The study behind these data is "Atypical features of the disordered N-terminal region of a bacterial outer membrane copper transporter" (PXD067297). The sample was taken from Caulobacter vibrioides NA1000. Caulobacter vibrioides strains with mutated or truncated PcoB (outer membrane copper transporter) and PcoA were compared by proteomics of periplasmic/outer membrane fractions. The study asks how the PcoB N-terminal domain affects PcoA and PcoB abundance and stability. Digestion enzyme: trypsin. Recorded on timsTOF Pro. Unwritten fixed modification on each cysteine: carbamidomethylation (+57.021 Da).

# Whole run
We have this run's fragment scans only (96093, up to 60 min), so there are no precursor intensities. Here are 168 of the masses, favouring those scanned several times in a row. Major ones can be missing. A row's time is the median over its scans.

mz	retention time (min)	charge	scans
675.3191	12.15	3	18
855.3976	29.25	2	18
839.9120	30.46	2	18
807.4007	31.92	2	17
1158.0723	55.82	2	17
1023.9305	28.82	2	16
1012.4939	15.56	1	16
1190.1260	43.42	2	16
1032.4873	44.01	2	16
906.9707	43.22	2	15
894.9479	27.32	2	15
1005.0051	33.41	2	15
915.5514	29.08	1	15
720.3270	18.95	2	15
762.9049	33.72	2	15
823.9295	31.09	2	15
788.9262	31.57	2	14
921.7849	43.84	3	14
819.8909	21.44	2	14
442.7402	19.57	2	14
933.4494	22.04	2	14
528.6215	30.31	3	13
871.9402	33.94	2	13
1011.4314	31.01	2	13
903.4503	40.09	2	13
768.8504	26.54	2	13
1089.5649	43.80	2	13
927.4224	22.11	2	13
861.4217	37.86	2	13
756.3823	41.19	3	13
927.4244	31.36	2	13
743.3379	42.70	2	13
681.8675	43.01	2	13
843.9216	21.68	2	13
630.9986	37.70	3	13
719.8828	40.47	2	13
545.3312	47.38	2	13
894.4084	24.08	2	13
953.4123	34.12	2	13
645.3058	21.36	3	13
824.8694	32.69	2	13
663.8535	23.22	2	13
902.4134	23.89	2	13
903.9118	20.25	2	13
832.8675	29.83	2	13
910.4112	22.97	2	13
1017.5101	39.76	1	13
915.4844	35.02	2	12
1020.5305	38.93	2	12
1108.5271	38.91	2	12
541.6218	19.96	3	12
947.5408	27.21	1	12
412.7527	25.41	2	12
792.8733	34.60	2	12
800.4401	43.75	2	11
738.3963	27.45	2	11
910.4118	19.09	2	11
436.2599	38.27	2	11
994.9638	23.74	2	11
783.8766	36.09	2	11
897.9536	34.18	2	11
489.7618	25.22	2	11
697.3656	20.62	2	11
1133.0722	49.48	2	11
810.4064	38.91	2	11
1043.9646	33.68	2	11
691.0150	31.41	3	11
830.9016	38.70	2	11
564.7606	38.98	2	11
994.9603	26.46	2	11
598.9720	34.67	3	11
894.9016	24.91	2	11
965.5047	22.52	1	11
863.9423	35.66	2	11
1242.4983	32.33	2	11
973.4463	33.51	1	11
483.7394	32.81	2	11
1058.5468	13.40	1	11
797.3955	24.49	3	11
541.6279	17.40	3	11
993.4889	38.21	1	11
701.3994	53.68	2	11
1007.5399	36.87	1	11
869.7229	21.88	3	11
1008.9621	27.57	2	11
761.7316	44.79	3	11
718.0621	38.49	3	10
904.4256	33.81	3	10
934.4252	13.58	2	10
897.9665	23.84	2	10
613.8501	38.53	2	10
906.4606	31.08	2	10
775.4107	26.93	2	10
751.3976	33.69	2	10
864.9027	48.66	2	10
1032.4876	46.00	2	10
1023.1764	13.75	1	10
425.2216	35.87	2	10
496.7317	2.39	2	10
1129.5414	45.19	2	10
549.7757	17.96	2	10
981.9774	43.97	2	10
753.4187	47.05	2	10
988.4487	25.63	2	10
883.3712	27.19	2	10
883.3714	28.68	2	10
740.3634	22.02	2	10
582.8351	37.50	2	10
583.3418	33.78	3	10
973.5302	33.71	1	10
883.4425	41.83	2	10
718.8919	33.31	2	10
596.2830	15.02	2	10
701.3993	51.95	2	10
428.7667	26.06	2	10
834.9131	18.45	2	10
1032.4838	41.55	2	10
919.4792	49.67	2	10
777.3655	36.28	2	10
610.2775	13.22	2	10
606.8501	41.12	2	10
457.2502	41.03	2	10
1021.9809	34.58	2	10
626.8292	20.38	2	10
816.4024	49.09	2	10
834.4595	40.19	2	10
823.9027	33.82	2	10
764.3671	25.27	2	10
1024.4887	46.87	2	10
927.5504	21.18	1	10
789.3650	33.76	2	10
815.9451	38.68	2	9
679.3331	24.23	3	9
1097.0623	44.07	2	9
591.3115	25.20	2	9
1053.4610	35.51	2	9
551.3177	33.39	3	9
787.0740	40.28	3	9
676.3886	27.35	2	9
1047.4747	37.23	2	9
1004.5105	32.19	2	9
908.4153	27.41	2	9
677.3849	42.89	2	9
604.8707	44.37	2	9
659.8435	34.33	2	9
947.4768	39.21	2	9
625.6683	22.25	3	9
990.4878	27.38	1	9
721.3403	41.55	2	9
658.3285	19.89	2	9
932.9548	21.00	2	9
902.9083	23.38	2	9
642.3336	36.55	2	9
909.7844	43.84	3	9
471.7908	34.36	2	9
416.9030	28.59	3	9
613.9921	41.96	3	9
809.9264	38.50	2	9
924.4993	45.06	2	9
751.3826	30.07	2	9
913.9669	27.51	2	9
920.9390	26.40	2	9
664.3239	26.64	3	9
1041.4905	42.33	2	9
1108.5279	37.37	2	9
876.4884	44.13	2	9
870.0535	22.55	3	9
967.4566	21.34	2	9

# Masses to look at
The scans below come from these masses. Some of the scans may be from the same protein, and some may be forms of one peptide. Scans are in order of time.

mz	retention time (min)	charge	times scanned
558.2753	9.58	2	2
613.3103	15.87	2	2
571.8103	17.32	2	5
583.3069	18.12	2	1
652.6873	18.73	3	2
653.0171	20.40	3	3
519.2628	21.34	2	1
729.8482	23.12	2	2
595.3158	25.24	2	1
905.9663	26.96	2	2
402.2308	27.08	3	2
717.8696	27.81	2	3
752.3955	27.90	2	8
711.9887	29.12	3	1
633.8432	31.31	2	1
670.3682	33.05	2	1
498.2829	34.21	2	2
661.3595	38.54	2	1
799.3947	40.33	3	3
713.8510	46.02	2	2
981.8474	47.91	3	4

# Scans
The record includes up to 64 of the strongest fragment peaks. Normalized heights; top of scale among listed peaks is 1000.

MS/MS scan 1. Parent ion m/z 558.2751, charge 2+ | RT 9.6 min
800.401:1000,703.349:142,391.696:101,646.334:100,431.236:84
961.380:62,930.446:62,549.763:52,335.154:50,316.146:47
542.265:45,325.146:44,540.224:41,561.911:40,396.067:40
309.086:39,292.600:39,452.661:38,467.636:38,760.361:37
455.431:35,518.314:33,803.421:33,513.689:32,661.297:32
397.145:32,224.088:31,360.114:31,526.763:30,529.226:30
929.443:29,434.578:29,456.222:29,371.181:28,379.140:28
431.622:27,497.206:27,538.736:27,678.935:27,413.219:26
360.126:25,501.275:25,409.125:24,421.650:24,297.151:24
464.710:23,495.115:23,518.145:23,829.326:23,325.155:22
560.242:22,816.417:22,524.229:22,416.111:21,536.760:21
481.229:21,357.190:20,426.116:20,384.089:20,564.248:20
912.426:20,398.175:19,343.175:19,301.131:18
Peak identities: 316.146 -> b3, 343.175 -> y7-H2O^2, 357.190 -> y3-NH3, 391.696 -> y8-H2O^2, 431.236 -> y4, 456.222 -> y9-H2O^2, 542.265 -> y5-NH3, 549.763 -> p-NH3^2, 646.334 -> y6, 703.349 -> y7, 800.401 -> y8, 912.426 -> y9-NH3, 929.443 -> y9
Top candidate: SVEPGSQGAQR (0.99)
Source protein: Fumarylacetoacetate hydrolase family protein (xylX, A0A0H3C4T2)

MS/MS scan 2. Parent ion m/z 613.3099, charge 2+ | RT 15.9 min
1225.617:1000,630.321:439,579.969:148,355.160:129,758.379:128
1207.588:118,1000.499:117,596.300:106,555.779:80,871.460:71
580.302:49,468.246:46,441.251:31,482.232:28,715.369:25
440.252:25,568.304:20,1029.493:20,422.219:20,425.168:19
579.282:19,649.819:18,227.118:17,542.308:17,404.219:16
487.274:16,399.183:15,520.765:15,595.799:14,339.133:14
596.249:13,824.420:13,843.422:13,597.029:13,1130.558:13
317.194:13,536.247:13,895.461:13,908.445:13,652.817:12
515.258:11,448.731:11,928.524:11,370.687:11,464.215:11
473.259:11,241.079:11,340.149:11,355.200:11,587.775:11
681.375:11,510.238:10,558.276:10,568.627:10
Peak identities: 317.194 -> y3, 355.160 -> b3, 370.687 -> y7-H2O^2, 404.219 -> y4, 440.252 -> a4, 468.246 -> b4, 515.258 -> y5-H2O, 555.779 -> y10-H2O^2, 568.304 -> a5, 579.282 -> b5-NH3, 596.300 -> b5, 630.321 -> y6, 758.379 -> y7, 871.460 -> y8, 1000.499 -> y9, 1225.617 -> p
Top candidate: PQELQPESAAR (0.99)
Source protein: Beta-barrel assembly machine (BAM) protein BamF (bamF, A0A0H3C6G4)

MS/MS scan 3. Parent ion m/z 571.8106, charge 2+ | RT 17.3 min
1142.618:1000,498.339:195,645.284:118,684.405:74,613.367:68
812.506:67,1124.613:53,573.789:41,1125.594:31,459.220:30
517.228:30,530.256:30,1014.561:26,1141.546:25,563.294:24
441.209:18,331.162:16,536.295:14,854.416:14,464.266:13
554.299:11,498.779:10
Peak identities: 331.162 -> SDK internal, 441.209 -> b5-H2O, 459.220 -> b5, 464.266 -> y8^2, 498.339 -> y4, 498.779 -> y9-H2O^2, 530.256 -> b6, 536.295 -> y10^2, 563.294 -> p-NH3^2, 613.367 -> y5, 645.284 -> b7, 684.405 -> y6, 812.506 -> y7, 1014.561 -> y9, 1142.618 -> p
Top candidate: AGSDKADPLIR (0.99)
Source protein: Beta-barrel assembly machine (BAM) protein BamF (bamF, A0A0H3C6G4)

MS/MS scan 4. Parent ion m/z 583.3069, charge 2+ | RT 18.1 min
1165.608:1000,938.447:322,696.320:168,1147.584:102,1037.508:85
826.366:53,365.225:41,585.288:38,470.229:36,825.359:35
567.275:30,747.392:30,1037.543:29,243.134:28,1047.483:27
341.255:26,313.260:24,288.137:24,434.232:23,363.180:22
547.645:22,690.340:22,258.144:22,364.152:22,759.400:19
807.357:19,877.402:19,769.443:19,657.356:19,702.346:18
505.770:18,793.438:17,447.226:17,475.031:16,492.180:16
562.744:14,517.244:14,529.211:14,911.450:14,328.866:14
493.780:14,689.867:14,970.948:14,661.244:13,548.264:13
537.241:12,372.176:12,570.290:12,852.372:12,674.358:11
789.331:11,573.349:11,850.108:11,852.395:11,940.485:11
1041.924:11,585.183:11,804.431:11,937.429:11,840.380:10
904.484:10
Peak identities: 313.260 -> a3, 341.255 -> b3, 364.152 -> FTD internal, 372.176 -> IEE internal, 567.275 -> y5, 696.320 -> y6, 807.357 -> y7-H2O, 825.359 -> y7, 904.484 -> b8, 938.447 -> y8, 1037.508 -> y9, 1165.608 -> p
Top candidate: KVIEEGFTDK (0.99)
Source protein: K(+)-insensitive pyrophosphate-energized proton pump (hppA, Q9A8J0)

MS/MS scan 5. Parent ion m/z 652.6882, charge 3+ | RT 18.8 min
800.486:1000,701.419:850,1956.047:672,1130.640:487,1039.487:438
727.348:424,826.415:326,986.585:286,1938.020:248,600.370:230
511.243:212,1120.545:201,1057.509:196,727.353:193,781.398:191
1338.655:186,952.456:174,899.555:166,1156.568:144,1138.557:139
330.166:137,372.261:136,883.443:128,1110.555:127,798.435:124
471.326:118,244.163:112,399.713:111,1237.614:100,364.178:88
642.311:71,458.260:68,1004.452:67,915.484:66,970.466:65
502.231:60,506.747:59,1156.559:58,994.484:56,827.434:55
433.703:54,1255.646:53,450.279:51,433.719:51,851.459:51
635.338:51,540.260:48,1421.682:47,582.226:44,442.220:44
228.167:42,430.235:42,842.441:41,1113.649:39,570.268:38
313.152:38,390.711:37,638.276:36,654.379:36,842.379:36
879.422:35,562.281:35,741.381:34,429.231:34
Peak identities: 244.163 -> y2, 330.166 -> VTE internal, 364.178 -> b8^2, 372.261 -> y3, 429.231 -> VVTE internal, 433.703 -> b10-NH3^2, 442.220 -> b10^2, 450.279 -> y8^2, 458.260 -> TEVK internal, 471.326 -> y4, 570.268 -> b13-NH3^2, 600.370 -> y5, 701.419 -> y6, 727.348 -> b8, 800.486 -> y7, 826.415 -> b9, 883.443 -> b10, 899.555 -> y8, 952.456 -> b11-H2O, 970.466 -> b11, 986.585 -> y9, 1039.487 -> b12-H2O, 1057.509 -> b12, 1130.640 -> y11, 1138.557 -> b13-H2O, 1156.568 -> b13, 1237.614 -> b14-H2O, 1255.646 -> b14, 1338.655 -> b15-H2O, 1956.047 -> p
Top candidate: KQGGQGNGVGSSVVTEVKPK (0.99)
Source protein: ATP-dependent Clp protease adapter protein ClpS (clpS, B8GZM8)

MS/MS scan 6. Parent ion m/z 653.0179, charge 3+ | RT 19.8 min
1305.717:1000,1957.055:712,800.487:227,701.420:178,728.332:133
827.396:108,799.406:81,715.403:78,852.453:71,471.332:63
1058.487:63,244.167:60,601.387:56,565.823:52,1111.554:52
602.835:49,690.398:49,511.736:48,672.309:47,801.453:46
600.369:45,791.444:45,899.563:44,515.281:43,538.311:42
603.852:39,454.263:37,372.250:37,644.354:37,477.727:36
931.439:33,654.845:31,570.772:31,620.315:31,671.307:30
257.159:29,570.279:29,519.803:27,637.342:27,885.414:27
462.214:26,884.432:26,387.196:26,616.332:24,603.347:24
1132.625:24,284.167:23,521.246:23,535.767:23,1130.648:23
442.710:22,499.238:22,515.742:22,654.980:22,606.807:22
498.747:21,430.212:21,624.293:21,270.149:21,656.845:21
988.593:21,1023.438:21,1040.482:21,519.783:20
Relative to scan 5, this peptide measures about 0.99 Da heavier. Recurring here: scan 5's y2, y4, y5, y6, y7, y8 and y11. Shifted by that mass, divided by the ion's charge: that scan's b8 to 728.332, b9 to 827.396, b10 to 884.432, b10^2 to 442.710, b12 to 1058.487.
Peak identities: 244.167 -> y2, 257.159 -> b2, 442.710 -> b10^2, 454.263 -> EVKP internal, 471.332 -> y4, 565.823 -> y11^2, 570.279 -> b13-H2O^2, 570.772 -> b13-NH3^2, 600.369 -> y5, 671.307 -> b7, 701.420 -> y6, 728.332 -> b8, 799.406 -> a9, 800.487 -> y7, 827.396 -> b9, 884.432 -> b10, 899.563 -> y8, 1040.482 -> b12-H2O, 1058.487 -> b12, 1130.648 -> y11
Top candidate: KQGGQGN[Deamidated]GVGSSVVTEVKPK (0.80) / KQGGQ[Deamidated]GNGVGSSVVTEVKPK (0.10)
Source protein: ATP-dependent Clp protease adapter protein ClpS (clpS, B8GZM8)

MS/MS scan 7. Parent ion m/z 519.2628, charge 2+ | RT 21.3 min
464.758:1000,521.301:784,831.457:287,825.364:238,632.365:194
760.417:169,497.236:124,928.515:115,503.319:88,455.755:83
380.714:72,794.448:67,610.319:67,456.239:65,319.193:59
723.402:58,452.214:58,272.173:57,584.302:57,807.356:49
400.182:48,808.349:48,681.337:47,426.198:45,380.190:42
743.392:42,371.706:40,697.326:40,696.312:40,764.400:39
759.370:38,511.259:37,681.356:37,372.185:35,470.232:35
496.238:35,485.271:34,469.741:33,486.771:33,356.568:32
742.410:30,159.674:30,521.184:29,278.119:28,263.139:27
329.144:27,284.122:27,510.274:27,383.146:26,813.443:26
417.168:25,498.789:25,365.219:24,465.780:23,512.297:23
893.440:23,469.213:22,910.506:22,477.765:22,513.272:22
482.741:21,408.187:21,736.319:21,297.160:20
Peak identities: 696.312 -> y6, 807.356 -> y7-H2O, 808.349 -> y7-NH3, 825.364 -> y7
Top candidate: VIEEGFTDK (0.90)
Source protein: K(+)-insensitive pyrophosphate-energized proton pump (hppA, Q9A8J0)

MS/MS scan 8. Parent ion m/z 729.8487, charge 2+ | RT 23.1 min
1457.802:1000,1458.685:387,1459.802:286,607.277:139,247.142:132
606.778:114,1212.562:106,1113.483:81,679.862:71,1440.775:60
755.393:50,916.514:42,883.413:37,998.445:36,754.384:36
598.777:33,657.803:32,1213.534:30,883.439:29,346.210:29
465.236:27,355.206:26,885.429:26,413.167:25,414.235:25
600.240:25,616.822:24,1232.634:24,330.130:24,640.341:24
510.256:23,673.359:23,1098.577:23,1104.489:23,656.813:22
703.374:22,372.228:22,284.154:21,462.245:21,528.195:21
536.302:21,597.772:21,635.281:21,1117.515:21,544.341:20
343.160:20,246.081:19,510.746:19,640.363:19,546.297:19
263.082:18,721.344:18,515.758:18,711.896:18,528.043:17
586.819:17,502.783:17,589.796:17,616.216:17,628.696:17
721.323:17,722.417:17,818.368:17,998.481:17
Peak identities: 247.142 -> b2, 346.210 -> b3, 355.206 -> y3, 597.772 -> y11-H2O^2, 606.778 -> y11^2, 607.277 -> y11^2 isotope, 640.341 -> y6, 721.323 -> p-NH3^2, 754.384 -> y7, 883.439 -> y8, 998.445 -> y9, 1104.489 -> b10, 1113.483 -> y10, 1212.562 -> y11, 1458.685 -> p
Top candidate: FVVDDENGDLAHK (0.99)
Source protein: Beta-barrel assembly machine (BAM) protein BamF (bamF, A0A0H3C6G4)

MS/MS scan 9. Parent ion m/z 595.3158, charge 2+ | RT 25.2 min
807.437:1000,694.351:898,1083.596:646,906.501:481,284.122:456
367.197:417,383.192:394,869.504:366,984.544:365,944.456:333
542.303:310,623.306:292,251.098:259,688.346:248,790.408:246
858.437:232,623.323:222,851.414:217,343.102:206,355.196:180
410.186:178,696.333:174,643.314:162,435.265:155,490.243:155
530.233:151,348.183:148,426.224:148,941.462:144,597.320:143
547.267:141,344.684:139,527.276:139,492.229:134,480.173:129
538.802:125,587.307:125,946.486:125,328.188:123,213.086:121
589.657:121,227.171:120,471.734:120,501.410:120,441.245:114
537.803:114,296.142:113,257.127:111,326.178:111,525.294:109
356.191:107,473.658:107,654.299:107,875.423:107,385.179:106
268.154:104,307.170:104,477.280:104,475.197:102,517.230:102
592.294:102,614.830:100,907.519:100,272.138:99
Peak identities: 213.086 -> b2, 284.122 -> b3, 355.196 -> a4, 367.197 -> y3, 383.192 -> b4, 537.803 -> y11^2, 623.323 -> y6, 694.351 -> y7, 790.408 -> y8-NH3, 807.437 -> y8, 906.501 -> y9
Top candidate: DPAVLAGQAYGK (0.99)
Source protein: Fumarylacetoacetate hydrolase family protein (xylX, A0A0H3C4T2)

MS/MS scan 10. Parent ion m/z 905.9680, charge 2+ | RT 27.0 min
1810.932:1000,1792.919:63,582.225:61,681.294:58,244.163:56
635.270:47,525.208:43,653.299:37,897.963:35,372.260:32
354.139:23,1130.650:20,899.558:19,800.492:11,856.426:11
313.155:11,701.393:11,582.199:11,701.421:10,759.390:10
Relative to scan 5, the neutral mass is about 145.12 Da lighter. Recurring here: that scan's y2, y3, y6, y7, y8 and y11. Moved by the same mass: scan 5's b8 to 582.225 (b7 here), b9 to 681.294 (b8 here).
Peak identities: 244.163 -> y2, 354.139 -> b4, 372.260 -> y3, 525.208 -> b6, 582.225 -> b7, 653.299 -> a8, 681.294 -> b8, 701.421 -> y6, 800.492 -> y7, 899.558 -> y8, 1130.650 -> y11, 1810.932 -> p
Top candidate: [Gln->pyro-Glu]-QGGQGNGVGSSVVTEVKPK (0.99)
Source protein: ATP-dependent Clp protease adapter protein ClpS (clpS, B8GZM8)

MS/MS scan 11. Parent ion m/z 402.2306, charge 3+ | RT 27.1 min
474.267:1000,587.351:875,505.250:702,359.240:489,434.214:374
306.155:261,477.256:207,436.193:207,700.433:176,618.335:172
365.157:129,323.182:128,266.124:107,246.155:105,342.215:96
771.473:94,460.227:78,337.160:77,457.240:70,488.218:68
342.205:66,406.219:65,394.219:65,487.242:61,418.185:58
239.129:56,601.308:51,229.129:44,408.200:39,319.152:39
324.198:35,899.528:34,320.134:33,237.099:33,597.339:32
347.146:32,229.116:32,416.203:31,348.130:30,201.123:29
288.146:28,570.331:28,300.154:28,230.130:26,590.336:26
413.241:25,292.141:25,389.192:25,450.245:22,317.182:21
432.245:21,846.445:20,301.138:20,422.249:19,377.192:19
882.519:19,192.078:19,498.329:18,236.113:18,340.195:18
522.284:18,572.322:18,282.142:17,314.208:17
Peak identities: 201.123 -> ID-CO internal, 229.116 -> ID internal, 229.129 -> y2-NH3, 246.155 -> y2, 266.124 -> HQ internal, 288.146 -> b3-H2O, 300.154 -> DLA internal, 306.155 -> b3, 337.160 -> AHQ internal, 342.205 -> y6-NH3^2, 342.215 -> y3-NH3, 359.240 -> y3, 406.219 -> a4, 408.200 -> AHQA internal, 413.241 -> AIID internal, 416.203 -> b4-H2O, 434.214 -> b4, 450.245 -> HQAI internal, 457.240 -> y4-NH3, 474.267 -> y4, 477.256 -> a5, 487.242 -> b5-H2O, 505.250 -> b5, 587.351 -> y5, 590.336 -> a6, 601.308 -> b6-NH3, 618.335 -> b6, 700.433 -> y6, 771.473 -> y7, 846.445 -> b8, 899.528 -> y8
Top candidate: PAHQAIIDLAR (0.99)
Source protein: Inosine-uridine nucleoside N-ribohydrolase (CCNA_02698, A0A0H3CBA8)

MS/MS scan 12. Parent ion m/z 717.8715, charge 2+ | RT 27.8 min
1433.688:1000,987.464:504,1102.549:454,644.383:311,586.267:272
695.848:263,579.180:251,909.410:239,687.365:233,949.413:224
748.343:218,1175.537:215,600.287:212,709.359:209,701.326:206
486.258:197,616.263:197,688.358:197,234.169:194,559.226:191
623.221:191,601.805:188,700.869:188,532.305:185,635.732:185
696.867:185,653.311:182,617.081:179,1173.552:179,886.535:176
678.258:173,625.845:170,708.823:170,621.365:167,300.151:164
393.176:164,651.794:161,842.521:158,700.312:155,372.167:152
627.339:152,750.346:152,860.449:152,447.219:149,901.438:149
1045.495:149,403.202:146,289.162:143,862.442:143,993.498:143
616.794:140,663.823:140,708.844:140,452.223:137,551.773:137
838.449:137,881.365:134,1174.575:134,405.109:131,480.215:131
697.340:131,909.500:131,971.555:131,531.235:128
Peak identities: nothing assigned
Top candidate: none found

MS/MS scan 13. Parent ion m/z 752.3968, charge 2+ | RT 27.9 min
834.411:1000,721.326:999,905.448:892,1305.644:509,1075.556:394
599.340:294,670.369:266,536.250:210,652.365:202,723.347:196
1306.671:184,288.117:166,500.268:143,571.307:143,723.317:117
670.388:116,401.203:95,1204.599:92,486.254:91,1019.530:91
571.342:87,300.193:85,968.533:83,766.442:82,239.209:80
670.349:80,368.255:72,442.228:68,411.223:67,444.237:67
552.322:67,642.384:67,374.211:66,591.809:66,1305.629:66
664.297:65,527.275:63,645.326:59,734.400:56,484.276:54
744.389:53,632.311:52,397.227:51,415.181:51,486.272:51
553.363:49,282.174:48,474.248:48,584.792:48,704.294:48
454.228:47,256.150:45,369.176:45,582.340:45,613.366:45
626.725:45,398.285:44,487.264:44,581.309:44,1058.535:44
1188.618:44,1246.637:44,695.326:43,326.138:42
Peak identities: 288.117 -> TEG internal, 300.193 -> b3, 401.203 -> TEGI internal, 411.223 -> b4-H2O, 486.254 -> b5, 536.250 -> y4, 571.342 -> a6, 599.340 -> b6, 642.384 -> a7, 652.365 -> b7-H2O, 664.297 -> y5, 670.369 -> b7, 704.294 -> y6-NH3, 721.326 -> y6, 834.411 -> y7, 905.448 -> y8, 968.533 -> b10, 1058.535 -> y10-NH3, 1075.556 -> y10, 1204.599 -> y11, 1305.644 -> y12
Top candidate: VVTEGIALGQTCQK (0.99)
Source protein: Inosine-uridine nucleoside N-ribohydrolase (CCNA_02698, A0A0H3CBA8)

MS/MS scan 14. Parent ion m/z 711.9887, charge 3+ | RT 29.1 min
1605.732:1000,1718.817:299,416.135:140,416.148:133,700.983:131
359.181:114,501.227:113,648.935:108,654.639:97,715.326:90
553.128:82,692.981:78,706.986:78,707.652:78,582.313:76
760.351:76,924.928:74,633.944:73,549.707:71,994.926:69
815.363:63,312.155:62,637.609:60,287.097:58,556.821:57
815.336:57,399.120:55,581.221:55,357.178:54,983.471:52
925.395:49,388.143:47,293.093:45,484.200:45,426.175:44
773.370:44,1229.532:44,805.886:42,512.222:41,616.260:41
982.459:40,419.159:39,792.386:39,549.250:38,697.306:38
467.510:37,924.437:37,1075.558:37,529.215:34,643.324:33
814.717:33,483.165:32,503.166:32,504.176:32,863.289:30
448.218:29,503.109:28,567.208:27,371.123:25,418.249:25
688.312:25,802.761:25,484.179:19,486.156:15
Peak identities: 287.097 -> b3, 357.178 -> NEI internal, 399.120 -> b4-NH3, 416.135 -> b4, 529.215 -> b5, 549.250 -> y5, 616.260 -> b6, 654.639 -> y18^3, 692.981 -> y19^3, 697.306 -> b7-H2O, 715.326 -> b7, 773.370 -> y7-H2O, 924.437 -> y17^2, 1605.732 -> y15, 1718.817 -> y16
Top candidate: GDNEISVDANRGDELGDMAR (0.90)
Source protein: Methyl-accepting chemotaxis protein (CCNA_03247, A0A0H3CEE6)

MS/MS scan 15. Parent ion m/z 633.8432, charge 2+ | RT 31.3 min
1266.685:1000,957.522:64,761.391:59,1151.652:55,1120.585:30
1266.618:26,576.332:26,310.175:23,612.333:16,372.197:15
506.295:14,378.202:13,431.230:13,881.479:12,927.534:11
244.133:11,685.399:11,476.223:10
Peak identities: 310.175 -> y2, 372.197 -> b7-H2O^2, 431.230 -> APVY internal, 476.223 -> b4, 506.295 -> y4, 576.332 -> y10^2, 761.391 -> b7, 1151.652 -> y10, 1266.685 -> p
Top candidate: DRFGLTAPVYK (0.99)
Source protein: Inosine-uridine nucleoside N-ribohydrolase (CCNA_02698, A0A0H3CBA8)

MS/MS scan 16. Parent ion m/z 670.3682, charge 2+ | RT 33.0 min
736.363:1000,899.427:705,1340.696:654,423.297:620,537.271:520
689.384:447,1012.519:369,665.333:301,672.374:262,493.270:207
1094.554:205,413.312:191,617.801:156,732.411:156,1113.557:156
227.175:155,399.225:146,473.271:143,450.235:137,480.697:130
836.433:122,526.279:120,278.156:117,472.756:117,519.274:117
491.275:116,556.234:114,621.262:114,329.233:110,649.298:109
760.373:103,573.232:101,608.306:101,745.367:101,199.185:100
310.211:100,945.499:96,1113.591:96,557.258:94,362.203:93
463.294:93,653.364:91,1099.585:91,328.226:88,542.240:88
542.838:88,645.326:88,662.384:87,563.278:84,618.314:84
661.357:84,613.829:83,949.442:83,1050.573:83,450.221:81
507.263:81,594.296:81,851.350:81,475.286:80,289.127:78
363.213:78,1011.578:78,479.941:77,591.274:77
Peak identities: 227.175 -> b2, 310.211 -> b3-H2O, 328.226 -> b3, 423.297 -> b4-H2O, 450.221 -> y8^2, 473.271 -> y5-CH4SO, 537.271 -> y5, 613.829 -> y11^2, 661.357 -> p-H2O^2, 665.333 -> y6, 672.374 -> y7-CH4SO, 736.363 -> y7, 899.427 -> y8, 1012.519 -> y9, 1113.557 -> y10
Top candidate: LLTLYAQTM[Oxidation]AAK (0.99)
Source protein: Inosine-uridine nucleoside N-ribohydrolase (CCNA_02698, A0A0H3CBA8)

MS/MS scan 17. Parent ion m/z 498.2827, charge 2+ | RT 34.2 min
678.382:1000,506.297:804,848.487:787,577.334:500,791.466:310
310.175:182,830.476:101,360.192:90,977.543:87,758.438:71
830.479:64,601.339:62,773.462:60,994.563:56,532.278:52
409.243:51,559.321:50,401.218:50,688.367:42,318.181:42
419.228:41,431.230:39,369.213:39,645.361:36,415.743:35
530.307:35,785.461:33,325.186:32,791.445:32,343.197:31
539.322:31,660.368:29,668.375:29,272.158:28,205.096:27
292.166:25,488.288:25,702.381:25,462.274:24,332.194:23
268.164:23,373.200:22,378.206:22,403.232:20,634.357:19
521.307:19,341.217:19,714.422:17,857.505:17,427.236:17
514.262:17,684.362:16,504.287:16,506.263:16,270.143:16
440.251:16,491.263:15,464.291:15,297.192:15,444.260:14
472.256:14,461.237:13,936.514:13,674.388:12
Compared with scan 15, the neutral mass is about 271.12 Da lighter. Shared peaks include that scan's y2 and y4. Moved by the same mass: scan 15's b4 to 205.096 (b2 here).
Peak identities: 205.096 -> b2, 268.164 -> APV internal, 270.143 -> TAP internal, 272.158 -> GLT internal, 292.166 -> y2-H2O, 310.175 -> y2, 318.181 -> b3, 343.197 -> GLTA internal, 360.192 -> PVY internal, 369.213 -> TAPV internal, 401.218 -> b4-H2O, 409.243 -> y3, 415.743 -> y8-H2O^2, 419.228 -> b4, 431.230 -> APVY internal, 472.256 -> b5-H2O, 488.288 -> y4-H2O, 506.297 -> y4, 577.334 -> y5, 660.368 -> y6-H2O, 668.375 -> b7-H2O, 678.382 -> y6, 773.462 -> y7-H2O, 791.466 -> y7, 830.476 -> y8-H2O, 848.487 -> y8
Top candidate: FGLTAPVYK (0.99)
Source protein: Inosine-uridine nucleoside N-ribohydrolase (CCNA_02698, A0A0H3CBA8)

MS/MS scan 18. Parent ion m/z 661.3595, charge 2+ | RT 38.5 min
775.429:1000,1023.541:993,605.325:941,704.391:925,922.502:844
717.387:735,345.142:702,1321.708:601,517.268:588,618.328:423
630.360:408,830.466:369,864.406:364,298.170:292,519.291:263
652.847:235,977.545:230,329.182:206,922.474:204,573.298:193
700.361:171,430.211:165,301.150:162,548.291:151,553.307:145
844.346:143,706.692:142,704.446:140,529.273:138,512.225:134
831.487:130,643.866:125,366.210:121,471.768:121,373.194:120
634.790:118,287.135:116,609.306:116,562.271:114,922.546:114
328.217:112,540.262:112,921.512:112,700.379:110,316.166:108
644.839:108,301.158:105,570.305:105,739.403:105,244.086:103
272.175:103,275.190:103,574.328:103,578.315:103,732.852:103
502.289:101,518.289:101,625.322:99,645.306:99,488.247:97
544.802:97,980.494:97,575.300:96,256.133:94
Peak identities: 287.135 -> y2-NH3, 329.182 -> AGVT internal, 518.289 -> y4, 529.273 -> b6-H2O, 553.307 -> y10-NH3^2, 605.325 -> y5, 618.328 -> b7, 652.847 -> p-NH3^2, 704.391 -> y6, 717.387 -> b8, 775.429 -> y7, 922.502 -> y8, 1023.541 -> y9, 1321.708 -> p
Top candidate: AAGVTFAVSTLER (0.99)
Source protein: Fumarylacetoacetate hydrolase family protein (xylX, A0A0H3C4T2)

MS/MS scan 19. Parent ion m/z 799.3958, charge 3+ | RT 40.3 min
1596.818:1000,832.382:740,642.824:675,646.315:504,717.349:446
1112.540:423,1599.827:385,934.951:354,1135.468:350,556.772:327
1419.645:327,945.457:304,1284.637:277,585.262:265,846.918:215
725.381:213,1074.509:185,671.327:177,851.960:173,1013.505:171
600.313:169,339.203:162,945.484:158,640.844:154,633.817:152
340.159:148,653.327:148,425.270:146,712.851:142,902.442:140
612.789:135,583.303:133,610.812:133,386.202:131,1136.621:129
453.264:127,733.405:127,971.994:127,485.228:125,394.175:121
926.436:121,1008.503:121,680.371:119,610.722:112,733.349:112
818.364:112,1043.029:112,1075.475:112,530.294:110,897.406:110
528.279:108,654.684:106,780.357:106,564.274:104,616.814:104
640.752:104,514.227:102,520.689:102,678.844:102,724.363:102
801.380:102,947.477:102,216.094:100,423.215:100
Peak identities: 216.094 -> b2, 386.202 -> b4, 528.279 -> b6, 633.817 -> y12-H2O^2, 642.824 -> y12^2, 646.315 -> y6, 717.349 -> y7, 832.382 -> y8, 926.436 -> y19-NH3^2, 934.951 -> y19^2, 945.457 -> y9, 1074.509 -> y10, 1112.540 -> b13, 1284.637 -> y12
Top candidate: TNVAAAAEAGANAPLEIDAAAEEAR (0.90)
Source protein: Beta-barrel assembly machine (BAM) protein BamF (bamF, A0A0H3C6G4)

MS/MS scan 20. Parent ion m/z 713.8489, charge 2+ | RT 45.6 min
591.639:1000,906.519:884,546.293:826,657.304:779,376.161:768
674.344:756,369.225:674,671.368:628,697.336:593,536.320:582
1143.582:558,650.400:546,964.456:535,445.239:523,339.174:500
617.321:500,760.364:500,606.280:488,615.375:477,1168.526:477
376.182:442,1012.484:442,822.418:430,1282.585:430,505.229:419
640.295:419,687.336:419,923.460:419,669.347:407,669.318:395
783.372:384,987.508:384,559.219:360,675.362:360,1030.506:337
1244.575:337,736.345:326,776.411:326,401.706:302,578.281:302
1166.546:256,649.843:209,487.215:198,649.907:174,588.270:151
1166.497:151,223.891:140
Peak identities: 376.182 -> b3, 487.215 -> b4-H2O, 505.229 -> b4, 578.281 -> a5, 588.270 -> b5-H2O, 606.280 -> b5, 617.321 -> y5, 657.304 -> y11^2, 674.344 -> y6, 923.460 -> b8, 1166.546 -> y10
Top candidate: LFDETFGLDDVR (0.99)
Source protein: Fumarylacetoacetate hydrolase family protein (xylX, A0A0H3C4T2)

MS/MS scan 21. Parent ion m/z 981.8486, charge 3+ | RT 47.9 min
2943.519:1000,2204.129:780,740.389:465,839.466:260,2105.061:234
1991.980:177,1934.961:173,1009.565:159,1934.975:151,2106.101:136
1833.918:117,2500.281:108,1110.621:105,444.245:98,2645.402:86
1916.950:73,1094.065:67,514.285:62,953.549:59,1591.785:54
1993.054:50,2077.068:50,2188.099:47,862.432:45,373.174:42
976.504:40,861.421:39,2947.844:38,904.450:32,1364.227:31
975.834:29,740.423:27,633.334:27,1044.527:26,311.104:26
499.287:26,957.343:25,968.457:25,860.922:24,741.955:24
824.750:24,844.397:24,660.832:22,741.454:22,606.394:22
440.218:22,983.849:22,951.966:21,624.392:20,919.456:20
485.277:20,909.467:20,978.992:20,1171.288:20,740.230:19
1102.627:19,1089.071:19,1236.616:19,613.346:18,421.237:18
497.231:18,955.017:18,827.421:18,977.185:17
Peak identities: 444.245 -> y4, 497.231 -> b5, 660.832 -> b13^2, 740.389 -> y7, 839.466 -> y8, 860.922 -> b17^2, 861.421 -> b17^2 isotope, 862.432 -> b8-H2O, 919.456 -> b9-H2O, 975.834 -> p-H2O^3, 1009.565 -> y10, 1044.527 -> b21-NH3^2, 1094.065 -> b22-NH3^2, 1110.621 -> y11, 1591.785 -> b16, 1833.918 -> b18, 1916.950 -> b19-H2O, 1934.961 -> b19, 1991.980 -> b20, 2077.068 -> a21, 2105.061 -> b21, 2204.129 -> b22, 2500.281 -> b25, 2645.402 -> y26, 2943.519 -> p
Top candidate: NPSPTFVHGVNGLGDVELTGLVPAQPEAK (0.90)
Source protein: Inosine-uridine nucleoside N-ribohydrolase (CCNA_02698, A0A0H3CBA8)

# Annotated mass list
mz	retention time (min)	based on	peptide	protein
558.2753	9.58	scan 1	SVEPGSQGAQR	xylX
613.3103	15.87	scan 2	PQELQPESAAR	bamF
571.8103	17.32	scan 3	AGSDKADPLIR	bamF
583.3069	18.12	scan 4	KVIEEGFTDK	hppA
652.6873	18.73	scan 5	KQGGQGNGVGSSVVTEVKPK	clpS
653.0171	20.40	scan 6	KQGGQGN[Deamidated]GVGSSVVTEVKPK (site uncertain)	clpS
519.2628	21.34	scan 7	VIEEGFTDK	hppA
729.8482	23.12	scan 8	FVVDDENGDLAHK	bamF
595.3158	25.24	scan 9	DPAVLAGQAYGK	xylX
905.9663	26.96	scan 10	[Gln->pyro-Glu]-QGGQGNGVGSSVVTEVKPK	clpS
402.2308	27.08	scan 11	PAHQAIIDLAR	Inosine-uridine nucleoside N-ribohydrolase (A0A0H3CBA8)
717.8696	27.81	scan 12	unassigned	-
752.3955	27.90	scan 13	VVTEGIALGQTCQK	Inosine-uridine nucleoside N-ribohydrolase (A0A0H3CBA8)
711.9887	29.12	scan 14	GDNEISVDANRGDELGDMAR	Methyl-accepting chemotaxis protein (A0A0H3CEE6)
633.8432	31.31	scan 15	DRFGLTAPVYK	Inosine-uridine nucleoside N-ribohydrolase (A0A0H3CBA8)
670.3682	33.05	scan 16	LLTLYAQTM[Oxidation]AAK	Inosine-uridine nucleoside N-ribohydrolase (A0A0H3CBA8)
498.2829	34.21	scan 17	FGLTAPVYK	Inosine-uridine nucleoside N-ribohydrolase (A0A0H3CBA8)
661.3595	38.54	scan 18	AAGVTFAVSTLER	xylX
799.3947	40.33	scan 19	TNVAAAAEAGANAPLEIDAAAEEAR	bamF
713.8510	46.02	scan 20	LFDETFGLDDVR	xylX
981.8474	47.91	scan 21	NPSPTFVHGVNGLGDVELTGLVPAQPEAK	Inosine-uridine nucleoside N-ribohydrolase (A0A0H3CBA8)

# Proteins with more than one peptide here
- Scans 1, 9, 18 and 20: 4 peptides of Fumarylacetoacetate hydrolase family protein (xylX, A0A0H3C4T2). These scans cover residues 99-111, 141-151, 257-268 and 296-307 of its 384 residues.
- Scans 2, 3, 8 and 19: 4 peptides of Beta-barrel assembly machine (BAM) protein BamF (bamF, A0A0H3C6G4). These scans cover residues 66-76, 99-122 and 140-164 of its 189 residues.
- Scans 4 and 7: 2 peptides of K(+)-insensitive pyrophosphate-energized proton pump (hppA, Q9A8J0). These scans cover residues 648-657 of its 712 residues.
- Scans 5, 6 and 10: 2 peptides of ATP-dependent Clp protease adapter protein ClpS (clpS, B8GZM8). These scans cover residues 5-24 of its 109 residues.
- Scans 11, 13, 15, 16, 17 and 21: 6 peptides of Inosine-uridine nucleoside N-ribohydrolase (CCNA_02698, A0A0H3CBA8). These scans cover residues 56-66, 77-116, 269-282 and 310-321 of its 323 residues.